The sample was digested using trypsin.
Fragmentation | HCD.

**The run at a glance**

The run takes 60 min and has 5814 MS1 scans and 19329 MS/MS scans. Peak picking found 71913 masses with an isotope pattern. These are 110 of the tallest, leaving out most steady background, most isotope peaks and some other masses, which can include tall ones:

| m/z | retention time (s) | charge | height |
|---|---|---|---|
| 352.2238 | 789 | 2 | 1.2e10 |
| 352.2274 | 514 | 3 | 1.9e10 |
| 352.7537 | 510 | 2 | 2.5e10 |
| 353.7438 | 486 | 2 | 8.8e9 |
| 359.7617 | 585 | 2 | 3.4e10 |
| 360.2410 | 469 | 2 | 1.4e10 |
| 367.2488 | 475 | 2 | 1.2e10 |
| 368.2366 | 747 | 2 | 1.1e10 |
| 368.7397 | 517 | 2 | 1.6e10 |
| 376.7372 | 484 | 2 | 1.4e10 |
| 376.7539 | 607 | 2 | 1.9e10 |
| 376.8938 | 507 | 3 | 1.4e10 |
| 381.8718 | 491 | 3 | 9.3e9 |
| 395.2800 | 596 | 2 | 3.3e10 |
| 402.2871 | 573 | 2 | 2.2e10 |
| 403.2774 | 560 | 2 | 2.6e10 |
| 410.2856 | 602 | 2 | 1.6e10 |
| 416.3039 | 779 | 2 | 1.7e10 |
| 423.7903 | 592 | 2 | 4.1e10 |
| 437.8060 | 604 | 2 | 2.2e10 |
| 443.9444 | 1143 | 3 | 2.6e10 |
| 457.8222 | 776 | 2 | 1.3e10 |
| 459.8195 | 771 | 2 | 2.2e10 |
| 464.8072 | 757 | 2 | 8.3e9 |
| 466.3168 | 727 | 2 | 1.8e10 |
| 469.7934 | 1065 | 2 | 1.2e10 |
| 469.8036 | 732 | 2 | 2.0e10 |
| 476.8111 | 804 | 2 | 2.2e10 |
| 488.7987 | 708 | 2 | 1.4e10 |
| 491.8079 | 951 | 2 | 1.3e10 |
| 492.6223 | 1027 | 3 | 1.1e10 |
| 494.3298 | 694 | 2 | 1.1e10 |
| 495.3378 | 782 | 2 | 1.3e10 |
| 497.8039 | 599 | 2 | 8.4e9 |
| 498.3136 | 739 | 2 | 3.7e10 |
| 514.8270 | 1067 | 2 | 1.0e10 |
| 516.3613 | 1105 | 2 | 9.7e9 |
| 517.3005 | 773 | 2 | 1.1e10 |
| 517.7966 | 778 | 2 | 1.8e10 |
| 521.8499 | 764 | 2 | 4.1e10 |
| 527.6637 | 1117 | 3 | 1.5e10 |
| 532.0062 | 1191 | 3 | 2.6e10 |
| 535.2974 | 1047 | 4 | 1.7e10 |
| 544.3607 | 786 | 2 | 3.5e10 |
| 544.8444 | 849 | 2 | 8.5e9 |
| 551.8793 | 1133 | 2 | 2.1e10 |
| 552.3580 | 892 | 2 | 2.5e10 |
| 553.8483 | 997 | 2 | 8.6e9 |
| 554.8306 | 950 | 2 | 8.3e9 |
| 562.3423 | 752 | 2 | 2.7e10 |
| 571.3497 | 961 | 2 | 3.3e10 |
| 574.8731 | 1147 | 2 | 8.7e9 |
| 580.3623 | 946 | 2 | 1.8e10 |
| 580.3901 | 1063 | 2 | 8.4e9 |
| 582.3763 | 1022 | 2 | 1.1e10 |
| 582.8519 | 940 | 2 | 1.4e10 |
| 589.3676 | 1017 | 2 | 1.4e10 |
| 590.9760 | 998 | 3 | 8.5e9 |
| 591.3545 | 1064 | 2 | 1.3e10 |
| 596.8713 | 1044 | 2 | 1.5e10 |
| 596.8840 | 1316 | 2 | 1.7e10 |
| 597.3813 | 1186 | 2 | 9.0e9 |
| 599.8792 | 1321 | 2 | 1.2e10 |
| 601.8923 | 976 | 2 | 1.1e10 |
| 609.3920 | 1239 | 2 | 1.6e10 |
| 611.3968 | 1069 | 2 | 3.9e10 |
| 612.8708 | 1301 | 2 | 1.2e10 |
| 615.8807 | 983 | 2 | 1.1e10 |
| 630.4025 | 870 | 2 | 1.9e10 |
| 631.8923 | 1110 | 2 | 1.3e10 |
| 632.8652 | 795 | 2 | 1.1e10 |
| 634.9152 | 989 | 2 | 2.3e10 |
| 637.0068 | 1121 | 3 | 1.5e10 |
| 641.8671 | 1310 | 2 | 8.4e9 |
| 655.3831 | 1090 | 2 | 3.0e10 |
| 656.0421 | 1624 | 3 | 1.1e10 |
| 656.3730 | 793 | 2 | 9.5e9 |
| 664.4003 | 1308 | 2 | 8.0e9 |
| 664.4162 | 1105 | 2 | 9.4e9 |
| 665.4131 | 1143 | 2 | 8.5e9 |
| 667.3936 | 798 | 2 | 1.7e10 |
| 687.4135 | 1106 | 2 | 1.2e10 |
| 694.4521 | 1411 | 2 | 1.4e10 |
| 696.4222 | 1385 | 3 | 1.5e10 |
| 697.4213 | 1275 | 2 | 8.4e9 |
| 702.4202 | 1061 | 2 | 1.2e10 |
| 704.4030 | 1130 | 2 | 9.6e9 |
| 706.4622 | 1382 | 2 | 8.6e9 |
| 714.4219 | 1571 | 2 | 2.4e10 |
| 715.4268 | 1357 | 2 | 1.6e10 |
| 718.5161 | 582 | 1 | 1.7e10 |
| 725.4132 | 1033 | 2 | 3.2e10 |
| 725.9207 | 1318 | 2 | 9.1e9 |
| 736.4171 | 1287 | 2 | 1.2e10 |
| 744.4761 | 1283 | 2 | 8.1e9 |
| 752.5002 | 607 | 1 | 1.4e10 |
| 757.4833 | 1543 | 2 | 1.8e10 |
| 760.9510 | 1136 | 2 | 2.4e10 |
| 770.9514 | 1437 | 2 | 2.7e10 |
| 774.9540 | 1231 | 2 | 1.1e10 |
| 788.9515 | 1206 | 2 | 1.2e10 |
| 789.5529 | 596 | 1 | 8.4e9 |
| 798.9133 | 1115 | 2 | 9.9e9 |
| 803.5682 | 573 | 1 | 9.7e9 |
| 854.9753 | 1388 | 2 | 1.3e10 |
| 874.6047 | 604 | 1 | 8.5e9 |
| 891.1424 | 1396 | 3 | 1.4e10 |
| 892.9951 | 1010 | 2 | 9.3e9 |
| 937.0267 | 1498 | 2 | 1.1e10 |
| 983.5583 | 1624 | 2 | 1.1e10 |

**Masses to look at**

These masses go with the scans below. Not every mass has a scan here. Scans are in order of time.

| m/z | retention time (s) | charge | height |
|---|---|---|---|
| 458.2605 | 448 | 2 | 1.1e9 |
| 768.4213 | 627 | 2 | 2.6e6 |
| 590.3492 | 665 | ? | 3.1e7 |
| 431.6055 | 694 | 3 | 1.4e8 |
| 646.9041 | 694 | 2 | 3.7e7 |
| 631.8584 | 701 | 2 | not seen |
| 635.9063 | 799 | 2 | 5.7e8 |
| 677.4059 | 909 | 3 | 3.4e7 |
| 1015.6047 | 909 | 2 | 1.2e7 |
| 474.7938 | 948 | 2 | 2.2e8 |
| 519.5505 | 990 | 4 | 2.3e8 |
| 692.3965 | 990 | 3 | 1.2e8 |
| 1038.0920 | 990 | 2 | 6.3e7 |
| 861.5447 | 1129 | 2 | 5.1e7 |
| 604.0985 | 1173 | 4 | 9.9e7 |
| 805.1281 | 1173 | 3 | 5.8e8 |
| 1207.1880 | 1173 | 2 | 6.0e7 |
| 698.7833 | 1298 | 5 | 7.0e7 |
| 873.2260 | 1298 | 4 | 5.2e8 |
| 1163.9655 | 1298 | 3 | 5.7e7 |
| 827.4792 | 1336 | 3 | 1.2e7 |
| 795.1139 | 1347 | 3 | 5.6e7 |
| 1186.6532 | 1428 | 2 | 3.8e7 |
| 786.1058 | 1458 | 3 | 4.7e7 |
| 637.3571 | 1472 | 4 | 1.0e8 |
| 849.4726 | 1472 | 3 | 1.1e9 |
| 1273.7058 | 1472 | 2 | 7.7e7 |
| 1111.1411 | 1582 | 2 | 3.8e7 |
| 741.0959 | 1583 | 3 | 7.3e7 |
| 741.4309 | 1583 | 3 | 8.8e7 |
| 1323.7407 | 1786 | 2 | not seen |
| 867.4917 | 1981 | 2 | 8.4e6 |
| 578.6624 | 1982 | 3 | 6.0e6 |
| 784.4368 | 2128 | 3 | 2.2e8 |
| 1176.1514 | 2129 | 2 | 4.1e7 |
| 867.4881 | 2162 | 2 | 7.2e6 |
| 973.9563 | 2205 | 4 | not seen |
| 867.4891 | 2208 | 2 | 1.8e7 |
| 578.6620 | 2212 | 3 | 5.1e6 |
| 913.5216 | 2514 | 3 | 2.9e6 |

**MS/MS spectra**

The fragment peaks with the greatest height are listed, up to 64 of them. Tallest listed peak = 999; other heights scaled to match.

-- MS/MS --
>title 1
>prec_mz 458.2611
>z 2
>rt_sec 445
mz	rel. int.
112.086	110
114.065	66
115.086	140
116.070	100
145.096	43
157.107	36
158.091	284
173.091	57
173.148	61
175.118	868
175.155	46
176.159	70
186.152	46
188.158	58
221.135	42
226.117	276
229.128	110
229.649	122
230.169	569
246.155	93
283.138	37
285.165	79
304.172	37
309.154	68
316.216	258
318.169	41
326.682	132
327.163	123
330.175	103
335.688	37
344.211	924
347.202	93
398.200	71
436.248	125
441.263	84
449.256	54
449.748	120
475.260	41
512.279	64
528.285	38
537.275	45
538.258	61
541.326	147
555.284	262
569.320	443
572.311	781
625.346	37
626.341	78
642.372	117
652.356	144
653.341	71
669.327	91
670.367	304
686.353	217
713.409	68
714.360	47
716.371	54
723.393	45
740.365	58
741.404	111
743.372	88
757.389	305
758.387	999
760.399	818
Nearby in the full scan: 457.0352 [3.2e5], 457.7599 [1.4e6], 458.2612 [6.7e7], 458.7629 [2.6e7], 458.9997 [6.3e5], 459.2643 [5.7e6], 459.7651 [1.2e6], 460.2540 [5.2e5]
Fragment annotation: none
What it could be: not identified

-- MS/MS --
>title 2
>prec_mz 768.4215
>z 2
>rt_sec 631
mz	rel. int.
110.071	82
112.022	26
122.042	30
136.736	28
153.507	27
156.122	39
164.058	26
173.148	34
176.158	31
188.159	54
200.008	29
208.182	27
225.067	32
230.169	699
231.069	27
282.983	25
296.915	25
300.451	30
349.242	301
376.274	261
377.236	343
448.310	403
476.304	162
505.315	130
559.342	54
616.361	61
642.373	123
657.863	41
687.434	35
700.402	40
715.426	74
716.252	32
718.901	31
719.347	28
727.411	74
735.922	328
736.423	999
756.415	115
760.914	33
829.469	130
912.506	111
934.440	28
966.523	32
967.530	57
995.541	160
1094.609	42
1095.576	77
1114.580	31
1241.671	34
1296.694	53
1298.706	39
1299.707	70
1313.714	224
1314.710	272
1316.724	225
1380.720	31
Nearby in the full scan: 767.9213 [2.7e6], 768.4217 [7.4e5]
Fragment annotation:
- 736.423: parent-CH4SO++ isotope
- 230.169: whole tag
- 448.310: a2
- 377.236: b1
- 735.922: parent-CH4SO++
- 349.242: a1
- 376.274: y1
- 476.304: b2
- 995.541: y7-CH4SO
- 505.315: y2
- 829.469: b6-CH4SO
- 642.373: y3
- 756.415: y4
- 912.506: y6
- 110.071: immonium H
- 1095.576: b8-CH4SO
- 715.426: b5-CH4SO
- 616.361: b4-CH4SO
- 967.530: b7-CH4SO isotope
- 559.342: b3-CH4SO
- 1094.609: y8-CH4SO
- 966.523: b7-CH4SO
What it could be:
1) [+229.1629]-FVM[+15.9949]GVNHEK[+229.1629] via the M+1 peak (confidence 0.99)

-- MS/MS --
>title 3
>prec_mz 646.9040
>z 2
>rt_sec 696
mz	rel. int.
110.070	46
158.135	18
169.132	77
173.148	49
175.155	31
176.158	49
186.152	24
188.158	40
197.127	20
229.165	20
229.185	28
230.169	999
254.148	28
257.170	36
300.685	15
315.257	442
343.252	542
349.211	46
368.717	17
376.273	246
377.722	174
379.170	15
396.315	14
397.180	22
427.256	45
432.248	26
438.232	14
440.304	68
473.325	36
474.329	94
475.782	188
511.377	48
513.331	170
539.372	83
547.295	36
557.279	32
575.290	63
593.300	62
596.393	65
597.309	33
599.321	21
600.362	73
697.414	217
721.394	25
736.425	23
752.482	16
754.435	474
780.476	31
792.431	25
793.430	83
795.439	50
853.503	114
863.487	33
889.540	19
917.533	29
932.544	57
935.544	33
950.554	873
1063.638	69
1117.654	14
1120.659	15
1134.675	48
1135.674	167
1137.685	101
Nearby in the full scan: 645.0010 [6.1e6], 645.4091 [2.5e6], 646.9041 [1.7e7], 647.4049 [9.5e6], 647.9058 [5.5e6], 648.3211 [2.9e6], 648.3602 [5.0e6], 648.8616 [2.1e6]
Fragment annotation:
- 230.169: whole tag
- 950.554: y7
- 343.252: b1
- 754.435: y5
- 315.257: a1
- 376.273: y1
- 697.414: y4
- 475.782: y7++
- 377.722: y5++
- 513.331: y2
- 853.503: y6
- 539.372: b3
- 169.132: internal-PV-CO
- 600.362: y3
- 440.304: b2
- 596.393: b4
- 575.290: internal-PVGPSH
- 932.544: y7-H2O
- 511.377: a3
- 349.211: y4++
- 110.070: immonium H
- 427.256: y6++
- 780.476: b6
- 917.533: b7
- 254.148: internal-PVG
- 736.425: y5-H2O
- 197.127: internal-PV
- 889.540: a7
- 368.717: y5-H2O++
- 752.482: a6
- 379.170: internal-GPSH
- 438.232: internal-PVGPS
What it could be:
1) [+229.1629]-LPVGPSHK[+229.1629] (confidence 0.99)

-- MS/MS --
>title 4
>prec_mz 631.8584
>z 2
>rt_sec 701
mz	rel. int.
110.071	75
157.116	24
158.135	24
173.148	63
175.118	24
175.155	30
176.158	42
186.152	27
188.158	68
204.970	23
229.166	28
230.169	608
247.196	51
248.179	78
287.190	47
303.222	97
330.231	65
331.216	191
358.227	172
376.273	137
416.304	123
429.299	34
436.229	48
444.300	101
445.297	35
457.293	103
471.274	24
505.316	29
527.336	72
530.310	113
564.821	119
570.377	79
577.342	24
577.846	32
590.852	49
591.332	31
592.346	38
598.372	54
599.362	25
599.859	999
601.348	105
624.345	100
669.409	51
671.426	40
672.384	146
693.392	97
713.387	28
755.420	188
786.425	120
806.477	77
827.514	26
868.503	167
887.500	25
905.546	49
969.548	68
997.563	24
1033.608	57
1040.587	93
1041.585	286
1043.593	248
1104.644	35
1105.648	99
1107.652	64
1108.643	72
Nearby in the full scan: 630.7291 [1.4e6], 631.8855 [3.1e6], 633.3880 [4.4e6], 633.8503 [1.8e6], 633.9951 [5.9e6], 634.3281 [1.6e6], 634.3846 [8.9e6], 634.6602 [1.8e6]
Fragment annotation: none
What it could be: not identified

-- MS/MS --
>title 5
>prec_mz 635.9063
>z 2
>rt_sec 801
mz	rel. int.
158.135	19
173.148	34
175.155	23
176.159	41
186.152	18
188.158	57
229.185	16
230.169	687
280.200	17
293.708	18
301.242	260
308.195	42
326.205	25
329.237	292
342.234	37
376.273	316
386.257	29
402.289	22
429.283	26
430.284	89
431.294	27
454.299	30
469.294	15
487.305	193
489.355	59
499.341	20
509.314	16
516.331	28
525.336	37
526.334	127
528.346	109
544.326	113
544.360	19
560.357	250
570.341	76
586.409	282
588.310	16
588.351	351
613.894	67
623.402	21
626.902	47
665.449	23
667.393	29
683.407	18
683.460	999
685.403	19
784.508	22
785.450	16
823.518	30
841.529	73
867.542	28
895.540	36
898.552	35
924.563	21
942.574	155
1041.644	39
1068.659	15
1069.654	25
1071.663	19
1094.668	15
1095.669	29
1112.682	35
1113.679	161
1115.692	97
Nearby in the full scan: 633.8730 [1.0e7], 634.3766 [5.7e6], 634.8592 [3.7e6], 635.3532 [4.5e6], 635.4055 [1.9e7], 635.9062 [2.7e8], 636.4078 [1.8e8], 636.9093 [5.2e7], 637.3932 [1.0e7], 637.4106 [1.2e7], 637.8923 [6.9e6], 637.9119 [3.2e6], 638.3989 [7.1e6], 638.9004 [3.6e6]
Fragment annotation:
- 683.460: y4
- 230.169: whole tag
- 588.351: b4
- 376.273: y1
- 329.237: b1
- 586.409: y3
- 301.242: a1
- 560.357: a4
- 487.305: b3
- 942.574: y7
- 430.284: b2
- 570.341: b4-H2O
- 841.529: y6
- 489.355: y2
- 626.902: parent-H2O++
- 308.195: internal-PPI
- 342.234: y4++
- 895.540: b7
- 823.518: y6-H2O
- 667.393: b5-H2O
- 867.542: a7
- 665.449: y4-H2O
- 402.289: a2
- 784.508: y5
- 924.563: y7-H2O
- 685.403: b5
- 469.294: b3-H2O
What it could be:
1) [+229.1629]-VTGTPPIK[+229.1629] (confidence 0.99)

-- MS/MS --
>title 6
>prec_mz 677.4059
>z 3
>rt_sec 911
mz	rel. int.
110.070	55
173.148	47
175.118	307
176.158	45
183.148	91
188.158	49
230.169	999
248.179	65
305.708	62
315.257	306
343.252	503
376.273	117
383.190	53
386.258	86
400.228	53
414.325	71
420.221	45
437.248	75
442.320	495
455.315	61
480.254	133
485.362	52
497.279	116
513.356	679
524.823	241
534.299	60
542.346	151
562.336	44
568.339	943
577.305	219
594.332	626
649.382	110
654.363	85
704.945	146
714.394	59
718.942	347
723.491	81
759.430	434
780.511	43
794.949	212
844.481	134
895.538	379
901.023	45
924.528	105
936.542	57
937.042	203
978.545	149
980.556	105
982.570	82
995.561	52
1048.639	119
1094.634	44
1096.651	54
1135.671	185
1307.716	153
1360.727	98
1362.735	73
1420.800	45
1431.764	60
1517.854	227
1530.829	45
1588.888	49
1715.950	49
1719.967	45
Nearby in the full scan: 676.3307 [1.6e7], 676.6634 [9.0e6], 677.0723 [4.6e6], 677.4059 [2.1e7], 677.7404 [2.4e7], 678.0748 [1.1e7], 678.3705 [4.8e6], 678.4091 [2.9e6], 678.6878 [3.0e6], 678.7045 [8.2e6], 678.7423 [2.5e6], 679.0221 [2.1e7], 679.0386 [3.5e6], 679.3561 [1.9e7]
Fragment annotation:
- 230.169: whole tag
- 568.339: y8++
- 513.356: b3
- 594.332: y5
- 343.252: b1
- 442.320: b2
- 759.430: y12++
- 895.538: b7
- 718.942: b10++
- 175.118: y1
- 315.257: a1
- 524.823: y7++
- 1517.854: y12
- 577.305: y5-NH3
- 794.949: y13++
- 1135.671: y8
- 1307.716: y10
- 542.346: internal-SPK[+229.1629]
- 844.481: y14++
- 480.254: y4-NH3
- 1048.639: y7
- 497.279: y4
- 654.363: y10++
- 982.570: b8
- 723.491: b5
- 414.325: a2
- 455.315: internal-PK[+229.1629]
- 383.190: internal-PIGD
- 400.228: y3
- 485.362: a3
- 1588.888: y13
- 1420.800: y11
- 420.221: internal-PPPQ
- 780.511: b6
What it could be:
1) [+229.1629]-IVAPIGDSPK[+229.1629]PPPQR (confidence 0.99)

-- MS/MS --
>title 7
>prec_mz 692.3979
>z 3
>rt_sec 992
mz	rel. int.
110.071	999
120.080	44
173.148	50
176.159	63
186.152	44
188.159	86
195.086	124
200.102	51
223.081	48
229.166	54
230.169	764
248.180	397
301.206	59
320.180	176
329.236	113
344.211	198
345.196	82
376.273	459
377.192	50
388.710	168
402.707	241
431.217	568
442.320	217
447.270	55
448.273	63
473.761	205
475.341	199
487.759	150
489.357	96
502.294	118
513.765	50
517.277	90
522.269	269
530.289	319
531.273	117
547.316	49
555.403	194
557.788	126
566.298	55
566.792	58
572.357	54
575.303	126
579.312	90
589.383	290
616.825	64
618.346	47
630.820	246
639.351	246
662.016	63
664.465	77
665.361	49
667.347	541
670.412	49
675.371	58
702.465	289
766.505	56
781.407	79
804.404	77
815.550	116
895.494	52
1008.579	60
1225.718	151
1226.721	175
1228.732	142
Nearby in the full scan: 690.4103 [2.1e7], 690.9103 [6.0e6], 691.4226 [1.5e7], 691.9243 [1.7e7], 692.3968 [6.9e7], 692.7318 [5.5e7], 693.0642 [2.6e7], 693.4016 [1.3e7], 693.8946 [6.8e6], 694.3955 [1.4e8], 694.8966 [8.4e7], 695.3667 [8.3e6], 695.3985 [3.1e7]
Fragment annotation:
- 110.071: immonium H
- 230.169: whole tag
- 431.217: b5++
- 667.347: b3
- 376.273: y1
- 530.289: b2
- 589.383: y3
- 702.465: y4
- 522.269: b7-H2O++
- 630.820: b9++
- 639.351: a3
- 402.707: b4++
- 475.341: y2
- 344.211: b1
- 487.759: b6++
- 557.788: b8-H2O++
- 195.086: internal-HG
- 502.294: a2
- 531.273: b7++
- 815.550: y5
- 804.404: b4
- 566.792: b8++
- 572.357: y3-NH3
- 200.102: internal-AQ
What it could be:
1) [+229.1629]-NWHHGLSAQILNVK[+229.1629] (confidence 0.99)

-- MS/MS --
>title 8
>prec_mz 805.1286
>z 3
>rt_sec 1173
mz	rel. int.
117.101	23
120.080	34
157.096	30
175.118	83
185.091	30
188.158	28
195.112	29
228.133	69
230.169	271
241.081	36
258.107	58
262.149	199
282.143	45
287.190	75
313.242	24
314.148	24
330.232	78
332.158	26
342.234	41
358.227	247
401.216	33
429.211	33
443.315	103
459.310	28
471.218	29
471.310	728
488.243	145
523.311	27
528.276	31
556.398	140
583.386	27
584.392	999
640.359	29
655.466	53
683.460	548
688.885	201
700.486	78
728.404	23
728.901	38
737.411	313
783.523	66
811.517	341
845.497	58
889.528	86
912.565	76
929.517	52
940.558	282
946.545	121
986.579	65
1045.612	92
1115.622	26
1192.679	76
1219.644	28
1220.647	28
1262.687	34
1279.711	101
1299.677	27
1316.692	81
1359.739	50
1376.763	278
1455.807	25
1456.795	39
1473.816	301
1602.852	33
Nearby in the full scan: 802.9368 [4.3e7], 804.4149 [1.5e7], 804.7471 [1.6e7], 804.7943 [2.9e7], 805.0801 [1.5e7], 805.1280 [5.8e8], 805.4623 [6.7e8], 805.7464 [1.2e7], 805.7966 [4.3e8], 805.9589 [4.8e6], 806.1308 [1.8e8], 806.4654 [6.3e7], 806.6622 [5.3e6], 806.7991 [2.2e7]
Fragment annotation:
- 584.392: b4
- 471.310: b3
- 683.460: b5
- 811.517: b6
- 737.411: y11++
- 1473.816: y11
- 940.558: b7
- 1376.763: y10
- 230.169: whole tag
- 358.227: b2
- 688.885: y10++
- 262.149: y2
- 488.243: y4
- 556.398: a4
- 946.545: y6
- 443.315: a3
- 1279.711: y9
- 1045.612: y7
- 889.528: internal-PSFVTK[+229.1629]
- 175.118: y1
- 330.232: a2
- 1192.679: y8
- 912.565: a7
- 287.190: b1
- 228.133: internal-VQ
- 783.523: a6
- 845.497: y5
- 258.107: internal-QE
- 655.466: a5
- 929.517: y6-NH3
- 1359.739: y10-NH3
- 282.143: internal-PPS
- 1456.795: y11-NH3
- 728.901: y11-NH3++
- 120.080: immonium F
- 1262.687: y9-NH3
- 429.211: internal-PPSF
- 1602.852: y12
- 528.276: internal-PPSFV
- 157.096: internal-PS-CO
- 185.091: internal-PS
- 195.112: internal-PP
- 640.359: y9++
- 471.218: y4-NH3
- 459.310: internal-TK[+229.1629]
- 523.311: y7++
- 332.158: internal-PSF
- 1455.807: y11-H2O
- 314.148: internal-PSF-H2O
- 728.404: y11-H2O++
What it could be:
1) [+229.1629]-GALIVQEPPSFVTK[+229.1629]PESR (confidence 0.99)

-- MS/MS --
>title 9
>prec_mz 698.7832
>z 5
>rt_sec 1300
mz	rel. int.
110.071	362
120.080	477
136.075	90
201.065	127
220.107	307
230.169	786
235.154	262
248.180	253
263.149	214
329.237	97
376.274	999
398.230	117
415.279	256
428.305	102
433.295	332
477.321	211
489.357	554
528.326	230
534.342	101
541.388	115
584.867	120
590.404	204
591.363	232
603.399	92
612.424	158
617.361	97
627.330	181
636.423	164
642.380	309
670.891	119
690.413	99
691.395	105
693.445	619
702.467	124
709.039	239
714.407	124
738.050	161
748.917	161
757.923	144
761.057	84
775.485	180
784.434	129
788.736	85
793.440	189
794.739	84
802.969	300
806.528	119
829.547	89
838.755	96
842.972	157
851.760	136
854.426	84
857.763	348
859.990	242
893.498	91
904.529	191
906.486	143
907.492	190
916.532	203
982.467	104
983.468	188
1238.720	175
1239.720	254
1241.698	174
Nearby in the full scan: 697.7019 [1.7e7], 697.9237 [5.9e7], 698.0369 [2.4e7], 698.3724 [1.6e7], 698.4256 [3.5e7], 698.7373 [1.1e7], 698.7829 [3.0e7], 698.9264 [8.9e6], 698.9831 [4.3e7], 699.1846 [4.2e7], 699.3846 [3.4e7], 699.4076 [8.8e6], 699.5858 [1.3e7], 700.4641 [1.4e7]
Fragment annotation:
- 376.274: y1
- 230.169: whole tag
- 693.445: y4
- 489.357: y2
- 120.080: immonium F
- 110.071: immonium H
- 857.763: b21+++
- 642.380: b7++
- 415.279: b3++
- 709.039: b16+++
- 528.326: b5++
- 793.440: b11++
- 636.423: y3
- 748.917: b10-H2O++
- 738.050: b17+++
- 842.972: b12++
- 757.923: b10++
- 784.434: b11-H2O++
- 714.407: b9++
- 584.867: b6++
- 670.891: b8++
- 806.528: y5
- 838.755: b20+++
- 893.498: b13++
- 829.547: b3
What it could be:
1) [+229.1629]-K[+229.1629]IEPELDGSSAVTSHDSSTNGLIGFIK[+229.1629] (confidence 0.99)

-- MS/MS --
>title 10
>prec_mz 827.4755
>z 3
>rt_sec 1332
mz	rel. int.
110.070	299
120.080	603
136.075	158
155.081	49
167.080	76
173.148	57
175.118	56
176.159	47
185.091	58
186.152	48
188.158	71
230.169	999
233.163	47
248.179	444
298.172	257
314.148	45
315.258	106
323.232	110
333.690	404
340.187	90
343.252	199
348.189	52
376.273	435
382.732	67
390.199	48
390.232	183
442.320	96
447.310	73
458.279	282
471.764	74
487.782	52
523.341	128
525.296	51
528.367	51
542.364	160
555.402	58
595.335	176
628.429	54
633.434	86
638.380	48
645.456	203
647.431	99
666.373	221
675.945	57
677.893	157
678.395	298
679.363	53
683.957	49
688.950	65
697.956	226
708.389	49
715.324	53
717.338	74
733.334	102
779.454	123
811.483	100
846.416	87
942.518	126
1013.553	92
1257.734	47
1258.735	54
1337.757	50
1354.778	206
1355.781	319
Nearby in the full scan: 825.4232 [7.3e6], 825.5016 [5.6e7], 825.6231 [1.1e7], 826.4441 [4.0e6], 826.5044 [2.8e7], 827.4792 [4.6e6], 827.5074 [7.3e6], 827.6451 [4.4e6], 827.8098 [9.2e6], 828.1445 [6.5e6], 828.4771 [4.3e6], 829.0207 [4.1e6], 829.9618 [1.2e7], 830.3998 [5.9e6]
Fragment annotation:
- 230.169: whole tag
- 376.273: y1
- 333.690: b4++
- 1355.781: y10 isotope
- 110.070: immonium H
- 458.279: b2
- 298.172: b3++
- 666.373: b4
- 1354.778: y10
- 645.456: y3
- 343.252: b1
- 390.232: b5++
- 595.335: b3
- 136.075: immonium Y
- 677.893: y10++
- 942.518: b6
- 779.454: b5
- 323.232: y3++
- 315.258: a1
- 1013.553: b7
- 471.764: b6++
- 628.429: y3-NH3
- 1258.735: y9 isotope
- 348.189: internal-ALY
- 1337.757: y10-NH3
- 155.081: internal-PG
- 638.380: a4
- 1257.734: y9
What it could be:
1) [+229.1629]-LDHALYALPGPTIEDLRK[+229.1629] (confidence 0.99)

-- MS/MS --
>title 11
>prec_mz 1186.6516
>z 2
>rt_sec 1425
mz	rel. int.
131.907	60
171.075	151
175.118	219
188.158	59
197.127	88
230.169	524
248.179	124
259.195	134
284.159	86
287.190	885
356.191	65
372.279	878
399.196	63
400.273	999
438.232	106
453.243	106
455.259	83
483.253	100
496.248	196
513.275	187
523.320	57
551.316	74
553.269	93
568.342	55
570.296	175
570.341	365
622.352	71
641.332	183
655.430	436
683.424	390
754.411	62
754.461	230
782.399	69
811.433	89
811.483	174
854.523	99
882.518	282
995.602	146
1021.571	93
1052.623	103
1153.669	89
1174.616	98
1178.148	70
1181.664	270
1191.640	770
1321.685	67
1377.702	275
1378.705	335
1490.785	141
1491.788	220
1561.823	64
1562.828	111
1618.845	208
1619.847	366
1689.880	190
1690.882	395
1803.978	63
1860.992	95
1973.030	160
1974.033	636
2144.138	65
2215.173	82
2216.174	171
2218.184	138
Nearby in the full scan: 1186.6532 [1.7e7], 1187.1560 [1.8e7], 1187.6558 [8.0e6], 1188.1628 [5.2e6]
Fragment annotation:
- 400.273: b2
- 287.190: b1
- 372.279: a2
- 1191.640: y13
- 230.169: whole tag
- 655.430: a5
- 683.424: b5
- 1619.847: y18 isotope
- 570.341: b4
- 1378.705: y15 isotope
- 882.518: b8
- 1377.702: y15
- 1181.664: b11
- 754.461: b6
- 1491.788: y16 isotope
- 175.118: y1
- 1618.845: y18
- 496.248: y5-NH3
- 1689.880: y19
- 513.275: y5
- 641.332: y7
- 570.296: y6
- 811.483: b7
- 1973.030: y22
- 171.075: internal-P[+15.9949]G
- 995.602: b9
- 1490.785: y16
- 259.195: a1
- 1562.828: y17 isotope
- 438.232: internal-P[+15.9949]GPLG
- 1052.623: b10
- 483.253: internal-P[+15.9949]GIAGA
- 854.523: a8
- 1174.616: y13-NH3
- 553.269: y6-NH3
- 1021.571: y11
- 811.433: y9
- 1153.669: a11
- 284.159: internal-LP[+15.9949]G
- 551.316: internal-P[+15.9949]GPLGI
- 1178.148: parent-NH3++
- 1561.823: y17
- 399.196: y4-NH3
- 754.411: y8
What it could be:
1) [+229.1629]-GLP[+15.9949]GIAGALGEP[+15.9949]GPLGIAGPP[+15.9949]GAR (confidence 0.70)
2) anything else (confidence 0.30)

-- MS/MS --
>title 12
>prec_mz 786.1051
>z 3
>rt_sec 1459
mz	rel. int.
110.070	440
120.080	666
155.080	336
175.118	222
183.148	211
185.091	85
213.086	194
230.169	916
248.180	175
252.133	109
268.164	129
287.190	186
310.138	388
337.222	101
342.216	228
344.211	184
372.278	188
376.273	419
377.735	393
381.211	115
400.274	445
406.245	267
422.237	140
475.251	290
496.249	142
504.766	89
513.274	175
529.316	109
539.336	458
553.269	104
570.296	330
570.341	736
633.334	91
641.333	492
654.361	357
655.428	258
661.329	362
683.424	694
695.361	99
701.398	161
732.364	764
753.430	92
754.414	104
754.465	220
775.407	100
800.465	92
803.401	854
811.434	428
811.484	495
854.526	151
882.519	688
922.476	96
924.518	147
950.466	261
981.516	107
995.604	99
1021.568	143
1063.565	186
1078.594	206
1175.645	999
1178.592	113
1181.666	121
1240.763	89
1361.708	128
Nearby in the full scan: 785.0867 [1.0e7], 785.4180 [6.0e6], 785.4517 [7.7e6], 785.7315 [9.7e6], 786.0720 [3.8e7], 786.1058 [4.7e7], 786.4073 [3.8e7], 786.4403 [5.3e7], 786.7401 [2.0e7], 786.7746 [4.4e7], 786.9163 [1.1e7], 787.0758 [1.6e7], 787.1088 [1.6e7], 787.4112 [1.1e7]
Fragment annotation:
- 1175.645: y13
- 230.169: whole tag
- 570.341: b4
- 683.424: b5
- 882.519: b8
- 811.484: b7
- 641.333: y7
- 400.274: b2
- 811.434: y9
- 155.080: internal-PG
- 570.296: y6
- 655.428: a5
- 175.118: y1
- 754.465: b6
- 1078.594: y12
- 372.278: a2
- 287.190: b1
- 513.274: y5
- 854.526: a8
- 924.518: y10
- 1021.568: y11
- 496.249: y5-NH3
- 422.237: internal-PGPLG
- 268.164: internal-GPL
- 1361.708: y15
- 1181.666: b11
- 252.133: internal-PGP
- 553.269: y6-NH3
- 754.414: y8
- 995.604: b9
What it could be:
1) [+229.1629]-GLP[+15.9949]GIAGALGEPGPLGIAGPP[+15.9949]GAR (confidence 0.70)
2) anything else (confidence 0.30)

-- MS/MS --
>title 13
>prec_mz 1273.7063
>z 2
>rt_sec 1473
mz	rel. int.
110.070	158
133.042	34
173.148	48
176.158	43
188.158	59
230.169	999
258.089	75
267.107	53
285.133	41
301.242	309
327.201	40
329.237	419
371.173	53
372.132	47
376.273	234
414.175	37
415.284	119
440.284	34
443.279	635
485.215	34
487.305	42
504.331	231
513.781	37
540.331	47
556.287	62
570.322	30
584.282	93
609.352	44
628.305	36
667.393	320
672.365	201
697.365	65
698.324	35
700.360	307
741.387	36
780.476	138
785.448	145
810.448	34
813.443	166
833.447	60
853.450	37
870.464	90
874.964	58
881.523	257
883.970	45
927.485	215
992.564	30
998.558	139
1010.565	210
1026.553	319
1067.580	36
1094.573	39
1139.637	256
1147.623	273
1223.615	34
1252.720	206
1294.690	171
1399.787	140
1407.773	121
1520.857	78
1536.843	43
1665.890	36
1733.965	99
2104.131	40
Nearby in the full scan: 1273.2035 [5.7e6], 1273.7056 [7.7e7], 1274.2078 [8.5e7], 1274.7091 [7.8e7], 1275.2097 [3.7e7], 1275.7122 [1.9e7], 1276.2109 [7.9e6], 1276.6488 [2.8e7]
Fragment annotation:
- 230.169: whole tag
- 443.279: b2
- 329.237: b1
- 667.393: y3
- 1026.553: b8
- 301.242: a1
- 700.360: b4
- 1147.623: y7
- 881.523: y5
- 1139.637: b9
- 376.273: y1
- 504.331: y2
- 927.485: b7
- 1010.565: y6
- 1252.720: b10
- 672.365: a4
- 1294.690: y8
- 813.443: b5
- 110.070: immonium H
- 785.448: a5
- 1399.787: b11
- 998.558: a8
- 780.476: y4
- 1407.773: y9
- 415.284: a2
- 1733.965: y13
- 584.282: internal-PC[+57.0215]IGGV
- 870.464: b6
- 1520.857: y10
- 258.089: internal-PC[+57.0215]
- 833.447: b13++
- 874.964: b14-H2O++
- 267.107: internal-HE
- 371.173: internal-PC[+57.0215]I
- 540.331: b3
- 372.132: internal-NPC[+57.0215]
- 883.970: b14++
- 1536.843: b12
- 487.305: y2-NH3
- 285.133: internal-FH
- 327.201: internal-IGGV
- 2104.131: y16
- 414.175: internal-FHE
- 1665.890: b13
- 485.215: internal-NPC[+57.0215]I
- 133.042: immonium C(cam)
What it could be:
1) [+229.1629]-VNPC[+57.0215]IGGVILFHETLYQK[+229.1629] (confidence 0.99)

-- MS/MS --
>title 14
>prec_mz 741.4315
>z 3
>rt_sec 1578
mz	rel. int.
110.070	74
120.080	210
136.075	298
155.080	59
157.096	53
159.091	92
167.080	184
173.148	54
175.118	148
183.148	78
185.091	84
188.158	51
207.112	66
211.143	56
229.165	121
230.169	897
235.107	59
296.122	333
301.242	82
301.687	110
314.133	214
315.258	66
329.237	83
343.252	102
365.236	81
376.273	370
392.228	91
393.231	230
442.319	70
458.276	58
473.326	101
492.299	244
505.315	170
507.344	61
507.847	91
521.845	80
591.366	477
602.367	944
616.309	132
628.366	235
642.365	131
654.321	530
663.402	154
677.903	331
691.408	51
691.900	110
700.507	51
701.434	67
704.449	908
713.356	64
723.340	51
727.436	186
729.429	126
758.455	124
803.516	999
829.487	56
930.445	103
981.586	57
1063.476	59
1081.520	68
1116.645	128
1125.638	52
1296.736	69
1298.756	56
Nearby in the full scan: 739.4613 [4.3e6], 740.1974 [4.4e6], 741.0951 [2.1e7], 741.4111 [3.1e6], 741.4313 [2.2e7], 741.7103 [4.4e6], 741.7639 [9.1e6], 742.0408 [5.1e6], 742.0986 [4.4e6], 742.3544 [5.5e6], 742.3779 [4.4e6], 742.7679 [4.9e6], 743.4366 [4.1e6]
Fragment annotation:
- 803.516: b5
- 602.367: y3
- 704.449: b4
- 230.169: whole tag
- 591.366: b3
- 376.273: y1
- 296.122: internal-PSE-H2O
- 136.075: immonium Y
- 492.299: b2
- 393.231: b1
- 314.133: internal-PSE
- 167.080: internal-PS-H2O
- 505.315: y2
- 1116.645: b8
- 758.455: y5
- 301.687: y3++
- 185.091: internal-PS
- 365.236: a1
- 701.434: y4
- 207.112: internal-YA-CO
- 235.107: internal-YA
- 829.487: y6
- 157.096: internal-GV
What it could be:
1) [+229.1629]-YVVLVPSELYAGVPEK[+229.1629] via the M+1 peak (confidence 0.99)

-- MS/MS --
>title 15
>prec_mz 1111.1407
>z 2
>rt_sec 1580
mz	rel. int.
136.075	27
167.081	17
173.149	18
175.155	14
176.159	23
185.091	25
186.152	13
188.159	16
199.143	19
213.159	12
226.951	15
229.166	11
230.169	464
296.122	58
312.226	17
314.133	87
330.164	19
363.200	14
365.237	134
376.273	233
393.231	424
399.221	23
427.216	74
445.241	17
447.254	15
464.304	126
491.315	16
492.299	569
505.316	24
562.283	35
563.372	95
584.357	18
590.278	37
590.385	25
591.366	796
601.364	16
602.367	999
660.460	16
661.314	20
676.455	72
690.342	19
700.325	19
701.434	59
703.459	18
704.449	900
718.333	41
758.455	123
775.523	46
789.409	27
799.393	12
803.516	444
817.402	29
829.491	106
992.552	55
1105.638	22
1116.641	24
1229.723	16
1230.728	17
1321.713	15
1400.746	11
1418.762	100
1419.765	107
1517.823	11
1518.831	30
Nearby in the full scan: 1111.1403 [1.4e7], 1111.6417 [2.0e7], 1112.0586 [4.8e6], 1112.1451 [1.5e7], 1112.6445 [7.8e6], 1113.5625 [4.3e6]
Fragment annotation:
- 602.367: y3
- 704.449: b4
- 591.366: b3
- 492.299: b2
- 230.169: whole tag
- 803.516: b5
- 393.231: b1
- 376.273: y1
- 365.237: a1
- 464.304: a2
- 758.455: y5
- 1419.765: y11 isotope
- 829.491: y6
- 1418.762: y11
- 563.372: a3
- 314.133: internal-PSE
- 427.216: internal-PSEL
- 676.455: a4
- 701.434: y4
- 296.122: internal-PSE-H2O
- 992.552: y7
- 775.523: a5
- 590.278: internal-PSELY
- 136.075: immonium Y
- 185.091: internal-PS
- 1116.641: b8
- 505.316: y2
- 1105.638: y8
- 661.314: internal-PSELYA
- 199.143: internal-VV
- 330.164: internal-SEL
- 584.357: y3-H2O
- 1230.728: b9 isotope
- 167.081: internal-PS-H2O
- 312.226: internal-VVL
- 1229.723: b9
- 1321.713: y10
- 213.159: internal-VL
- 1517.823: y12
- 1400.746: y11-H2O
What it could be:
1) [+229.1629]-YVVLVPSELYAGVPEK[+229.1629] (confidence 0.99)

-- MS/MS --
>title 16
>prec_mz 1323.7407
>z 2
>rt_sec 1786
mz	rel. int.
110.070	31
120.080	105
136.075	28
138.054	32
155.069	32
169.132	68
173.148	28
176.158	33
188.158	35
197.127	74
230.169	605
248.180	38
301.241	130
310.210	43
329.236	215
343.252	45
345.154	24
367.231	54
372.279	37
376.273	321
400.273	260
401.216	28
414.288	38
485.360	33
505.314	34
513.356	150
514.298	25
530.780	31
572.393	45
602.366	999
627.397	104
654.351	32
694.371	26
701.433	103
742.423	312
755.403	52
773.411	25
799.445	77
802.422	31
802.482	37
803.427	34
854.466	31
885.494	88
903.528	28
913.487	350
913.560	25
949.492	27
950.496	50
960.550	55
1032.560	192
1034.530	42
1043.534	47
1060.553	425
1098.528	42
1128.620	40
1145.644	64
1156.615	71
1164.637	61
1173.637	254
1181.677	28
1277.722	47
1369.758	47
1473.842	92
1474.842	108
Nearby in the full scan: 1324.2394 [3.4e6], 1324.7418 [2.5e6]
Fragment annotation:
- 602.366: y3
- 230.169: whole tag
- 1060.553: b8
- 913.487: b7
- 376.273: y1
- 742.423: b5
- 400.273: b2
- 1173.637: b9
- 329.236: b1
- 1032.560: a8
- 513.356: b3
- 301.241: a1
- 1474.842: y12 isotope
- 120.080: immonium F
- 627.397: b4
- 701.433: y4
- 1473.842: y12
- 885.494: a7
- 799.445: b6
- 197.127: internal-PV
- 1156.615: b9-NH3
- 169.132: internal-PV-CO
- 1145.644: a9
- 1164.637: y9
- 960.550: y7
- 367.231: internal-PVLG
- 1277.722: y10
- 1043.534: b8-NH3
- 1369.758: b11
- 310.210: internal-IPV
- 372.279: a2
- 802.482: y5
- 505.314: y2
- 485.360: a3
- 903.528: y6
- 514.298: internal-PVLGF
What it could be:
1) [+229.1629]-VALNDGNFIPVLGFGTTVPEK[+229.1629] (confidence 0.99)

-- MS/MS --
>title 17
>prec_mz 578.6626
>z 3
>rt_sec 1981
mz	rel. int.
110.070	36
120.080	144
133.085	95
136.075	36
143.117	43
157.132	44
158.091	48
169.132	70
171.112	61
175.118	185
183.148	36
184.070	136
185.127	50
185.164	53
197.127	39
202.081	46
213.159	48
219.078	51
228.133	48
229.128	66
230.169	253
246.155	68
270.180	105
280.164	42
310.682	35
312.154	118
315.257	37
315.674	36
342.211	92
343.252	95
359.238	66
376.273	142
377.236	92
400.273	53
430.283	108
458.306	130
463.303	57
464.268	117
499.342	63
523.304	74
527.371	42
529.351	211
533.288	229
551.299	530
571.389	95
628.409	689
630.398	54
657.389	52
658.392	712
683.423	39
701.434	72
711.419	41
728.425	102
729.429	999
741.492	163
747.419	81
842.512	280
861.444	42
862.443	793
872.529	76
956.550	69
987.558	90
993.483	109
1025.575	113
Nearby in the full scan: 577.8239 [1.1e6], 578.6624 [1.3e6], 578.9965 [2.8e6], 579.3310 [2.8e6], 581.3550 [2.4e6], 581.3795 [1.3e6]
Fragment annotation:
- 862.443: b6
- 628.409: y6
- 551.299: b3
- 230.169: whole tag
- 533.288: b3-H2O
- 175.118: y1
- 741.492: y7
- 120.080: immonium F
- 458.306: y4
- 312.154: internal-PVD
- 464.268: b2
- 993.483: b7
- 270.180: internal-GLV
- 571.389: y5
- 342.211: y3-NH3
- 377.236: b1
- 987.558: y9
- 747.419: b5
- 872.529: y8
- 523.304: a3
- 169.132: internal-PV-CO
- 246.155: y2
- 359.238: y3
- 229.128: y2-NH3
- 171.112: internal-LG
- 185.164: internal-LV-CO
- 185.127: internal-LA
- 213.159: internal-LV
- 158.091: y1-NH3
- 157.132: internal-LA-CO
- 143.117: internal-LG-CO
- 197.127: internal-PV
What it could be:
1) [+229.1629]-FSSPVDMLGLVLAR (confidence 0.99)

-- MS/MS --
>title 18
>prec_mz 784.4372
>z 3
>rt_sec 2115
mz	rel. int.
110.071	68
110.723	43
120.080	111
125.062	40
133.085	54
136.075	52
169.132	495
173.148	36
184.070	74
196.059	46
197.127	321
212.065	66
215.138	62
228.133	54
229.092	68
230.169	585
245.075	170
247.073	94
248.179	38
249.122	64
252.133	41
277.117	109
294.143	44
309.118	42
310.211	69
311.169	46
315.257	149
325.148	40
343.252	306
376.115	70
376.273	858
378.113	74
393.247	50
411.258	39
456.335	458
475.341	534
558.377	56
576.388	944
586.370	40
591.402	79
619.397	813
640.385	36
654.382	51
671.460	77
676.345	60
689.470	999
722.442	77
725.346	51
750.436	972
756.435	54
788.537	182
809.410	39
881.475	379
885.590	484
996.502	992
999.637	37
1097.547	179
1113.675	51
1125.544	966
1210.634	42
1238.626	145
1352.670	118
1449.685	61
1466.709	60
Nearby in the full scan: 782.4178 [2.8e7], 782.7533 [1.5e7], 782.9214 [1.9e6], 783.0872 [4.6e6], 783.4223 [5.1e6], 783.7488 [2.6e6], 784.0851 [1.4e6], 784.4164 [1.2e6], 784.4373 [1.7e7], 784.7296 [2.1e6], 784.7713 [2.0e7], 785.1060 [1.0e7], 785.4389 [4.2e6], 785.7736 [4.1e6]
Fragment annotation:
- 689.470: y4
- 996.502: b6
- 750.436: b4
- 1125.544: b7
- 576.388: y3
- 376.273: y1
- 619.397: b3
- 230.169: whole tag
- 475.341: y2
- 169.132: internal-PV-CO
- 885.590: y6
- 456.335: b2
- 881.475: b5
- 197.127: internal-PV
- 343.252: b1
- 788.537: y5
- 1097.547: a7
- 245.075: internal-DE
- 315.257: a1
- 1238.626: b8
- 1352.670: b9
- 247.073: internal-MD
- 591.402: a3
- 671.460: y4-H2O
- 722.442: a4
- 378.113: internal-MMD
- 376.115: internal-MDE
- 310.211: internal-PVL
- 229.092: internal-NN
- 215.138: internal-LT
- 1449.685: b10-NH3
- 1466.709: b10
- 558.377: y3-H2O
- 228.133: internal-IN
- 136.075: immonium Y
- 1113.675: y8
- 311.169: internal-NPV
- 1210.634: a8
- 411.258: internal-PVLT
- 999.637: y7
What it could be:
1) [+229.1629]-ILYMMDEINNPVLTVK[+229.1629] (confidence 0.99)

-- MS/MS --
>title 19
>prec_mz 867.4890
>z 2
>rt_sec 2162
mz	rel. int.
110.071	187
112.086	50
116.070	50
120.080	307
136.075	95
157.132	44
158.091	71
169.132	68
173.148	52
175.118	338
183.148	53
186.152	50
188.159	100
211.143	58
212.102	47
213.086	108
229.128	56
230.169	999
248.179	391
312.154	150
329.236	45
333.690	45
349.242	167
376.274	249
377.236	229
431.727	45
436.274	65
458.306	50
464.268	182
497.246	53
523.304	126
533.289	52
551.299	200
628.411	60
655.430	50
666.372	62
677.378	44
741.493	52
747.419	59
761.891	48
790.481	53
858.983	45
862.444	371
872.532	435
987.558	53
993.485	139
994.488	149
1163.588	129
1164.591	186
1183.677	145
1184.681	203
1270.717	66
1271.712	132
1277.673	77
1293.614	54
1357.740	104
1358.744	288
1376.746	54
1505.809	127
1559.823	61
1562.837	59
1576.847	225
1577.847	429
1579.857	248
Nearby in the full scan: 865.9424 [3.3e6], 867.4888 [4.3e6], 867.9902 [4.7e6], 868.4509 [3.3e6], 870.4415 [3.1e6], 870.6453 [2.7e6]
Same neutral mass as scan 17, in a different charge state, but 3 min later. Recurring here: scan 17's b6, b7, y1, y4, y6, y7, y8 and y9.
Fragment annotation:
- 230.169: whole tag
- 872.532: y8
- 862.444: b6
- 175.118: y1
- 120.080: immonium F
- 377.236: b1
- 1184.681: y11 isotope
- 551.299: b3
- 1164.591: b9 isotope
- 464.268: b2
- 349.242: a1
- 312.154: internal-PVD
- 994.488: b7 isotope
- 1183.677: y11
- 993.485: b7
- 1163.588: b9
- 523.304: a3
- 1357.740: y13
- 158.091: y1-NH3
- 1270.717: y12
- 436.274: a2
- 628.411: y6
- 747.419: b5
- 229.128: y2-NH3
- 987.558: y9
- 533.289: b3-H2O
- 741.493: y7
- 458.306: y4
- 112.086: immonium R-NH3
- 858.983: parent-NH3++
What it could be:
1) [+229.1629]-FSSPVDMLGLVLAR (confidence 0.99)

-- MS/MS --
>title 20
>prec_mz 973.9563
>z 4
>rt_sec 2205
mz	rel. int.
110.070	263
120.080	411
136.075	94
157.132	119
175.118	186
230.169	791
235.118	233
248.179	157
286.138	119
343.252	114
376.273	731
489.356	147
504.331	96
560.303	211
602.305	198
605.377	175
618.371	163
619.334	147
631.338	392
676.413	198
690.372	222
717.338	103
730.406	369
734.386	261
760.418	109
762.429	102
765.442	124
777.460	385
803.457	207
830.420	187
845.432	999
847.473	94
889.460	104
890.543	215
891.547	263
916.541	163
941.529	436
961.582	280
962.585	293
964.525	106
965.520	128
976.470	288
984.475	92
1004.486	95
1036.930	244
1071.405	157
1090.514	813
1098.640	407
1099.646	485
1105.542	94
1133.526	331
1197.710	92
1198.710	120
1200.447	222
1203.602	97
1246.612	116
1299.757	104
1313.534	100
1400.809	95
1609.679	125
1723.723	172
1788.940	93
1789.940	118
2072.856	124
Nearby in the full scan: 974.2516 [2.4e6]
Fragment annotation:
- 845.432: b6
- 1090.514: b8
- 230.169: whole tag
- 120.080: immonium F
- 631.338: b4
- 730.406: b5
- 976.470: b7
- 110.070: immonium H
- 1036.930: y17++
- 1200.447: y8
- 560.303: b3
- 175.118: y1
- 1723.723: y14
- 1071.405: y7
- 1609.679: y13
- 2072.856: y17
- 286.138: internal-AVD
- 343.252: b1
- 1313.534: y9
- 1203.602: b9
What it could be:
1) [+229.1629]-LGC[+57.0215]AVDMNIALATFIPHDNGPAAIEEC[+57.0215]C[+57.0215]NWFR via the M+1 peak (confidence 0.90)

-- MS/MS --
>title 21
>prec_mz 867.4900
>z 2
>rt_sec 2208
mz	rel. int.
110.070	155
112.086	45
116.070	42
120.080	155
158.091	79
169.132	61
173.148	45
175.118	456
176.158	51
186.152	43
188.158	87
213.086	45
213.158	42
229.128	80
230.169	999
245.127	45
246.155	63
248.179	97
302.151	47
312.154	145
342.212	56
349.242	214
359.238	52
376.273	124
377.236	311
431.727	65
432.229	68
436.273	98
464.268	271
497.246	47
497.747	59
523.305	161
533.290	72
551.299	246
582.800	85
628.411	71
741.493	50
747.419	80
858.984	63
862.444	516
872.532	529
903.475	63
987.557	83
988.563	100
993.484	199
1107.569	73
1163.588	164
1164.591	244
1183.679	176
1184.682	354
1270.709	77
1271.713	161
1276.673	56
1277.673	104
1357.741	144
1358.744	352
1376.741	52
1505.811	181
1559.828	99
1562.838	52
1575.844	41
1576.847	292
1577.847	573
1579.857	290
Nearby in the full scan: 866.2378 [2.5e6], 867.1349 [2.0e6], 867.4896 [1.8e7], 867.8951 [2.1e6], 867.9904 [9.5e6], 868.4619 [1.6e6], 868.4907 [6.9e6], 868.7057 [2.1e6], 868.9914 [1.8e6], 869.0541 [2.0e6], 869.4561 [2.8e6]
The same neutral mass as scan 17, in a different charge state, but 4 min later. The peaks in common include that scan's b7, y1, y2, y3, y6, y7, y8 and y9.
Fragment annotation:
- 230.169: whole tag
- 872.532: y8
- 862.444: b6
- 175.118: y1
- 377.236: b1
- 464.268: b2
- 551.299: b3
- 349.242: a1
- 993.484: b7
- 1183.679: y11
- 1163.588: b9
- 523.305: a3
- 120.080: immonium F
- 312.154: internal-PVD
- 1357.741: y13
- 988.563: y9 isotope
- 436.273: a2
- 987.557: y9
- 229.128: y2-NH3
- 747.419: b5
- 158.091: y1-NH3
- 1270.709: y12
- 533.290: b3-H2O
- 628.411: y6
- 858.984: parent-NH3++
- 246.155: y2
- 342.212: y3-NH3
- 1276.673: b10
- 359.238: y3
- 741.493: y7
- 302.151: internal-MLG
- 112.086: immonium R-NH3
- 213.158: internal-LV
What it could be:
1) [+229.1629]-FSSPVDMLGLVLAR (confidence 0.99)

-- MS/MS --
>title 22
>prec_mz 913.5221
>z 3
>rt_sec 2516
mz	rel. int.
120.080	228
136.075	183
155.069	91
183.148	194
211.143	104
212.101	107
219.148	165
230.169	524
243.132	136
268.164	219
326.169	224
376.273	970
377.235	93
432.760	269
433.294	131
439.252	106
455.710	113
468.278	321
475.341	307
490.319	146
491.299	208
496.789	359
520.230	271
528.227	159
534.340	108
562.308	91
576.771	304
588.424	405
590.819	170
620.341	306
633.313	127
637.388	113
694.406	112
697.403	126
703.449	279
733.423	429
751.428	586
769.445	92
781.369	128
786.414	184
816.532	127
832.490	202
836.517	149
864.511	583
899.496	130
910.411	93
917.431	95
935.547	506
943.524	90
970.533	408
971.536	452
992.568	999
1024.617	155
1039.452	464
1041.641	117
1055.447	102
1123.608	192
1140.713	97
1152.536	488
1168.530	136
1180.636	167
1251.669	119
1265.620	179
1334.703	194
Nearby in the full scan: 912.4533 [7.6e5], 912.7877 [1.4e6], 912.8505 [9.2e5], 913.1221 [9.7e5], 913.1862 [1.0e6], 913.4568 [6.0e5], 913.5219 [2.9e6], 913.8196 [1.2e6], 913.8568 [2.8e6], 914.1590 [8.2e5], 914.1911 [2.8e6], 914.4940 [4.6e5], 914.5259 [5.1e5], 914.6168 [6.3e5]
Fragment annotation:
- 992.568: b8
- 376.273: y1
- 751.428: b5
- 864.511: b6
- 230.169: whole tag
- 935.547: b7
- 733.423: b5-H2O
- 588.424: y3
- 475.341: y2
- 703.449: y4
- 120.080: immonium F
- 326.169: internal-PLD
- 183.148: internal-PL-CO
- 1334.703: b12-H2O
- 1123.608: b9
- 1180.636: b10
- 1024.617: y7-NH3
- 836.517: a6
- 490.319: b2
- 816.532: y5
- 1251.669: b11
- 1041.641: y7
- 637.388: b3
- 694.406: b4
- 439.252: internal-PLDL
- 211.143: internal-PL
- 1140.713: y8
- 377.235: b1
What it could be:
1) [+229.1629]-FLFGGLAGMGATVFVQPLDLVK[+229.1629] (confidence 0.99)

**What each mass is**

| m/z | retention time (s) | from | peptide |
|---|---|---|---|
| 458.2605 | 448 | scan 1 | unknown |
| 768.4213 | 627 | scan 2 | [+229.1629]-FVM[+15.9949]GVNHEK[+229.1629] via the M+1 peak |
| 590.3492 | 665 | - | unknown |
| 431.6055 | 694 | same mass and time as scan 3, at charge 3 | [+229.1629]-LPVGPSHK[+229.1629] |
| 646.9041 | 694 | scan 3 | [+229.1629]-LPVGPSHK[+229.1629] |
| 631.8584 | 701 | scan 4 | unknown |
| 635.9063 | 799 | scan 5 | [+229.1629]-VTGTPPIK[+229.1629] |
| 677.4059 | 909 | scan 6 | [+229.1629]-IVAPIGDSPK[+229.1629]PPPQR |
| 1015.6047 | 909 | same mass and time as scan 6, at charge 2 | [+229.1629]-IVAPIGDSPK[+229.1629]PPPQR |
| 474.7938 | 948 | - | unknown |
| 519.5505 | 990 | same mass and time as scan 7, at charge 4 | [+229.1629]-NWHHGLSAQILNVK[+229.1629] |
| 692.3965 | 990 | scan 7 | [+229.1629]-NWHHGLSAQILNVK[+229.1629] |
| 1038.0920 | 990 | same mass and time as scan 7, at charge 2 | [+229.1629]-NWHHGLSAQILNVK[+229.1629] |
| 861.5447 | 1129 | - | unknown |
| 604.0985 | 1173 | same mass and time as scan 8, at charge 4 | [+229.1629]-GALIVQEPPSFVTK[+229.1629]PESR |
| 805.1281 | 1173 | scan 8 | [+229.1629]-GALIVQEPPSFVTK[+229.1629]PESR |
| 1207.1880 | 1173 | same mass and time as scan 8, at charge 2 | [+229.1629]-GALIVQEPPSFVTK[+229.1629]PESR |
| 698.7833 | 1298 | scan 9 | [+229.1629]-K[+229.1629]IEPELDGSSAVTSHDSSTNGLIGFIK[+229.1629] |
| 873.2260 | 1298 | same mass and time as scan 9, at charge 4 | [+229.1629]-K[+229.1629]IEPELDGSSAVTSHDSSTNGLIGFIK[+229.1629] |
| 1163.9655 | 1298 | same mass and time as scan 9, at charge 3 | [+229.1629]-K[+229.1629]IEPELDGSSAVTSHDSSTNGLIGFIK[+229.1629] |
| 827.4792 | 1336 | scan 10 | [+229.1629]-LDHALYALPGPTIEDLRK[+229.1629] |
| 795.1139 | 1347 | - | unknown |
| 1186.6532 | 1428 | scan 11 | [+229.1629]-GLP[+15.9949]GIAGALGEP[+15.9949]GPLGIAGPP[+15.9949]GAR (uncertain) |
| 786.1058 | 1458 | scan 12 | [+229.1629]-GLP[+15.9949]GIAGALGEPGPLGIAGPP[+15.9949]GAR (uncertain) |
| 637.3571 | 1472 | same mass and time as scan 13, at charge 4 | [+229.1629]-VNPC[+57.0215]IGGVILFHETLYQK[+229.1629] |
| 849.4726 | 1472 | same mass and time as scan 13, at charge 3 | [+229.1629]-VNPC[+57.0215]IGGVILFHETLYQK[+229.1629] |
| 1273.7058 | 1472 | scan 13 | [+229.1629]-VNPC[+57.0215]IGGVILFHETLYQK[+229.1629] |
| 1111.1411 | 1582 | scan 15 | [+229.1629]-YVVLVPSELYAGVPEK[+229.1629] |
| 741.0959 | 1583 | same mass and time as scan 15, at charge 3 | [+229.1629]-YVVLVPSELYAGVPEK[+229.1629] |
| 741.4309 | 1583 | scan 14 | [+229.1629]-YVVLVPSELYAGVPEK[+229.1629] via the M+1 peak |
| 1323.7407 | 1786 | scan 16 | [+229.1629]-VALNDGNFIPVLGFGTTVPEK[+229.1629] |
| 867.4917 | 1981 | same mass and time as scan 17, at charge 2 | [+229.1629]-FSSPVDMLGLVLAR |
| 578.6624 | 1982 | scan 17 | [+229.1629]-FSSPVDMLGLVLAR |
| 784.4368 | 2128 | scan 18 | [+229.1629]-ILYMMDEINNPVLTVK[+229.1629] |
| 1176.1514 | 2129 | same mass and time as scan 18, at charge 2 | [+229.1629]-ILYMMDEINNPVLTVK[+229.1629] |
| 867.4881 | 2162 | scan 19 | [+229.1629]-FSSPVDMLGLVLAR |
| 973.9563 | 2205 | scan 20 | [+229.1629]-LGC[+57.0215]AVDMNIALATFIPHDNGPAAIEEC[+57.0215]C[+57.0215]NWFR via the M+1 peak |
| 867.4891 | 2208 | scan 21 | [+229.1629]-FSSPVDMLGLVLAR |
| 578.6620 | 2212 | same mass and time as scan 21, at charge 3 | [+229.1629]-FSSPVDMLGLVLAR |
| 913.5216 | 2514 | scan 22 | [+229.1629]-FLFGGLAGMGATVFVQPLDLVK[+229.1629] |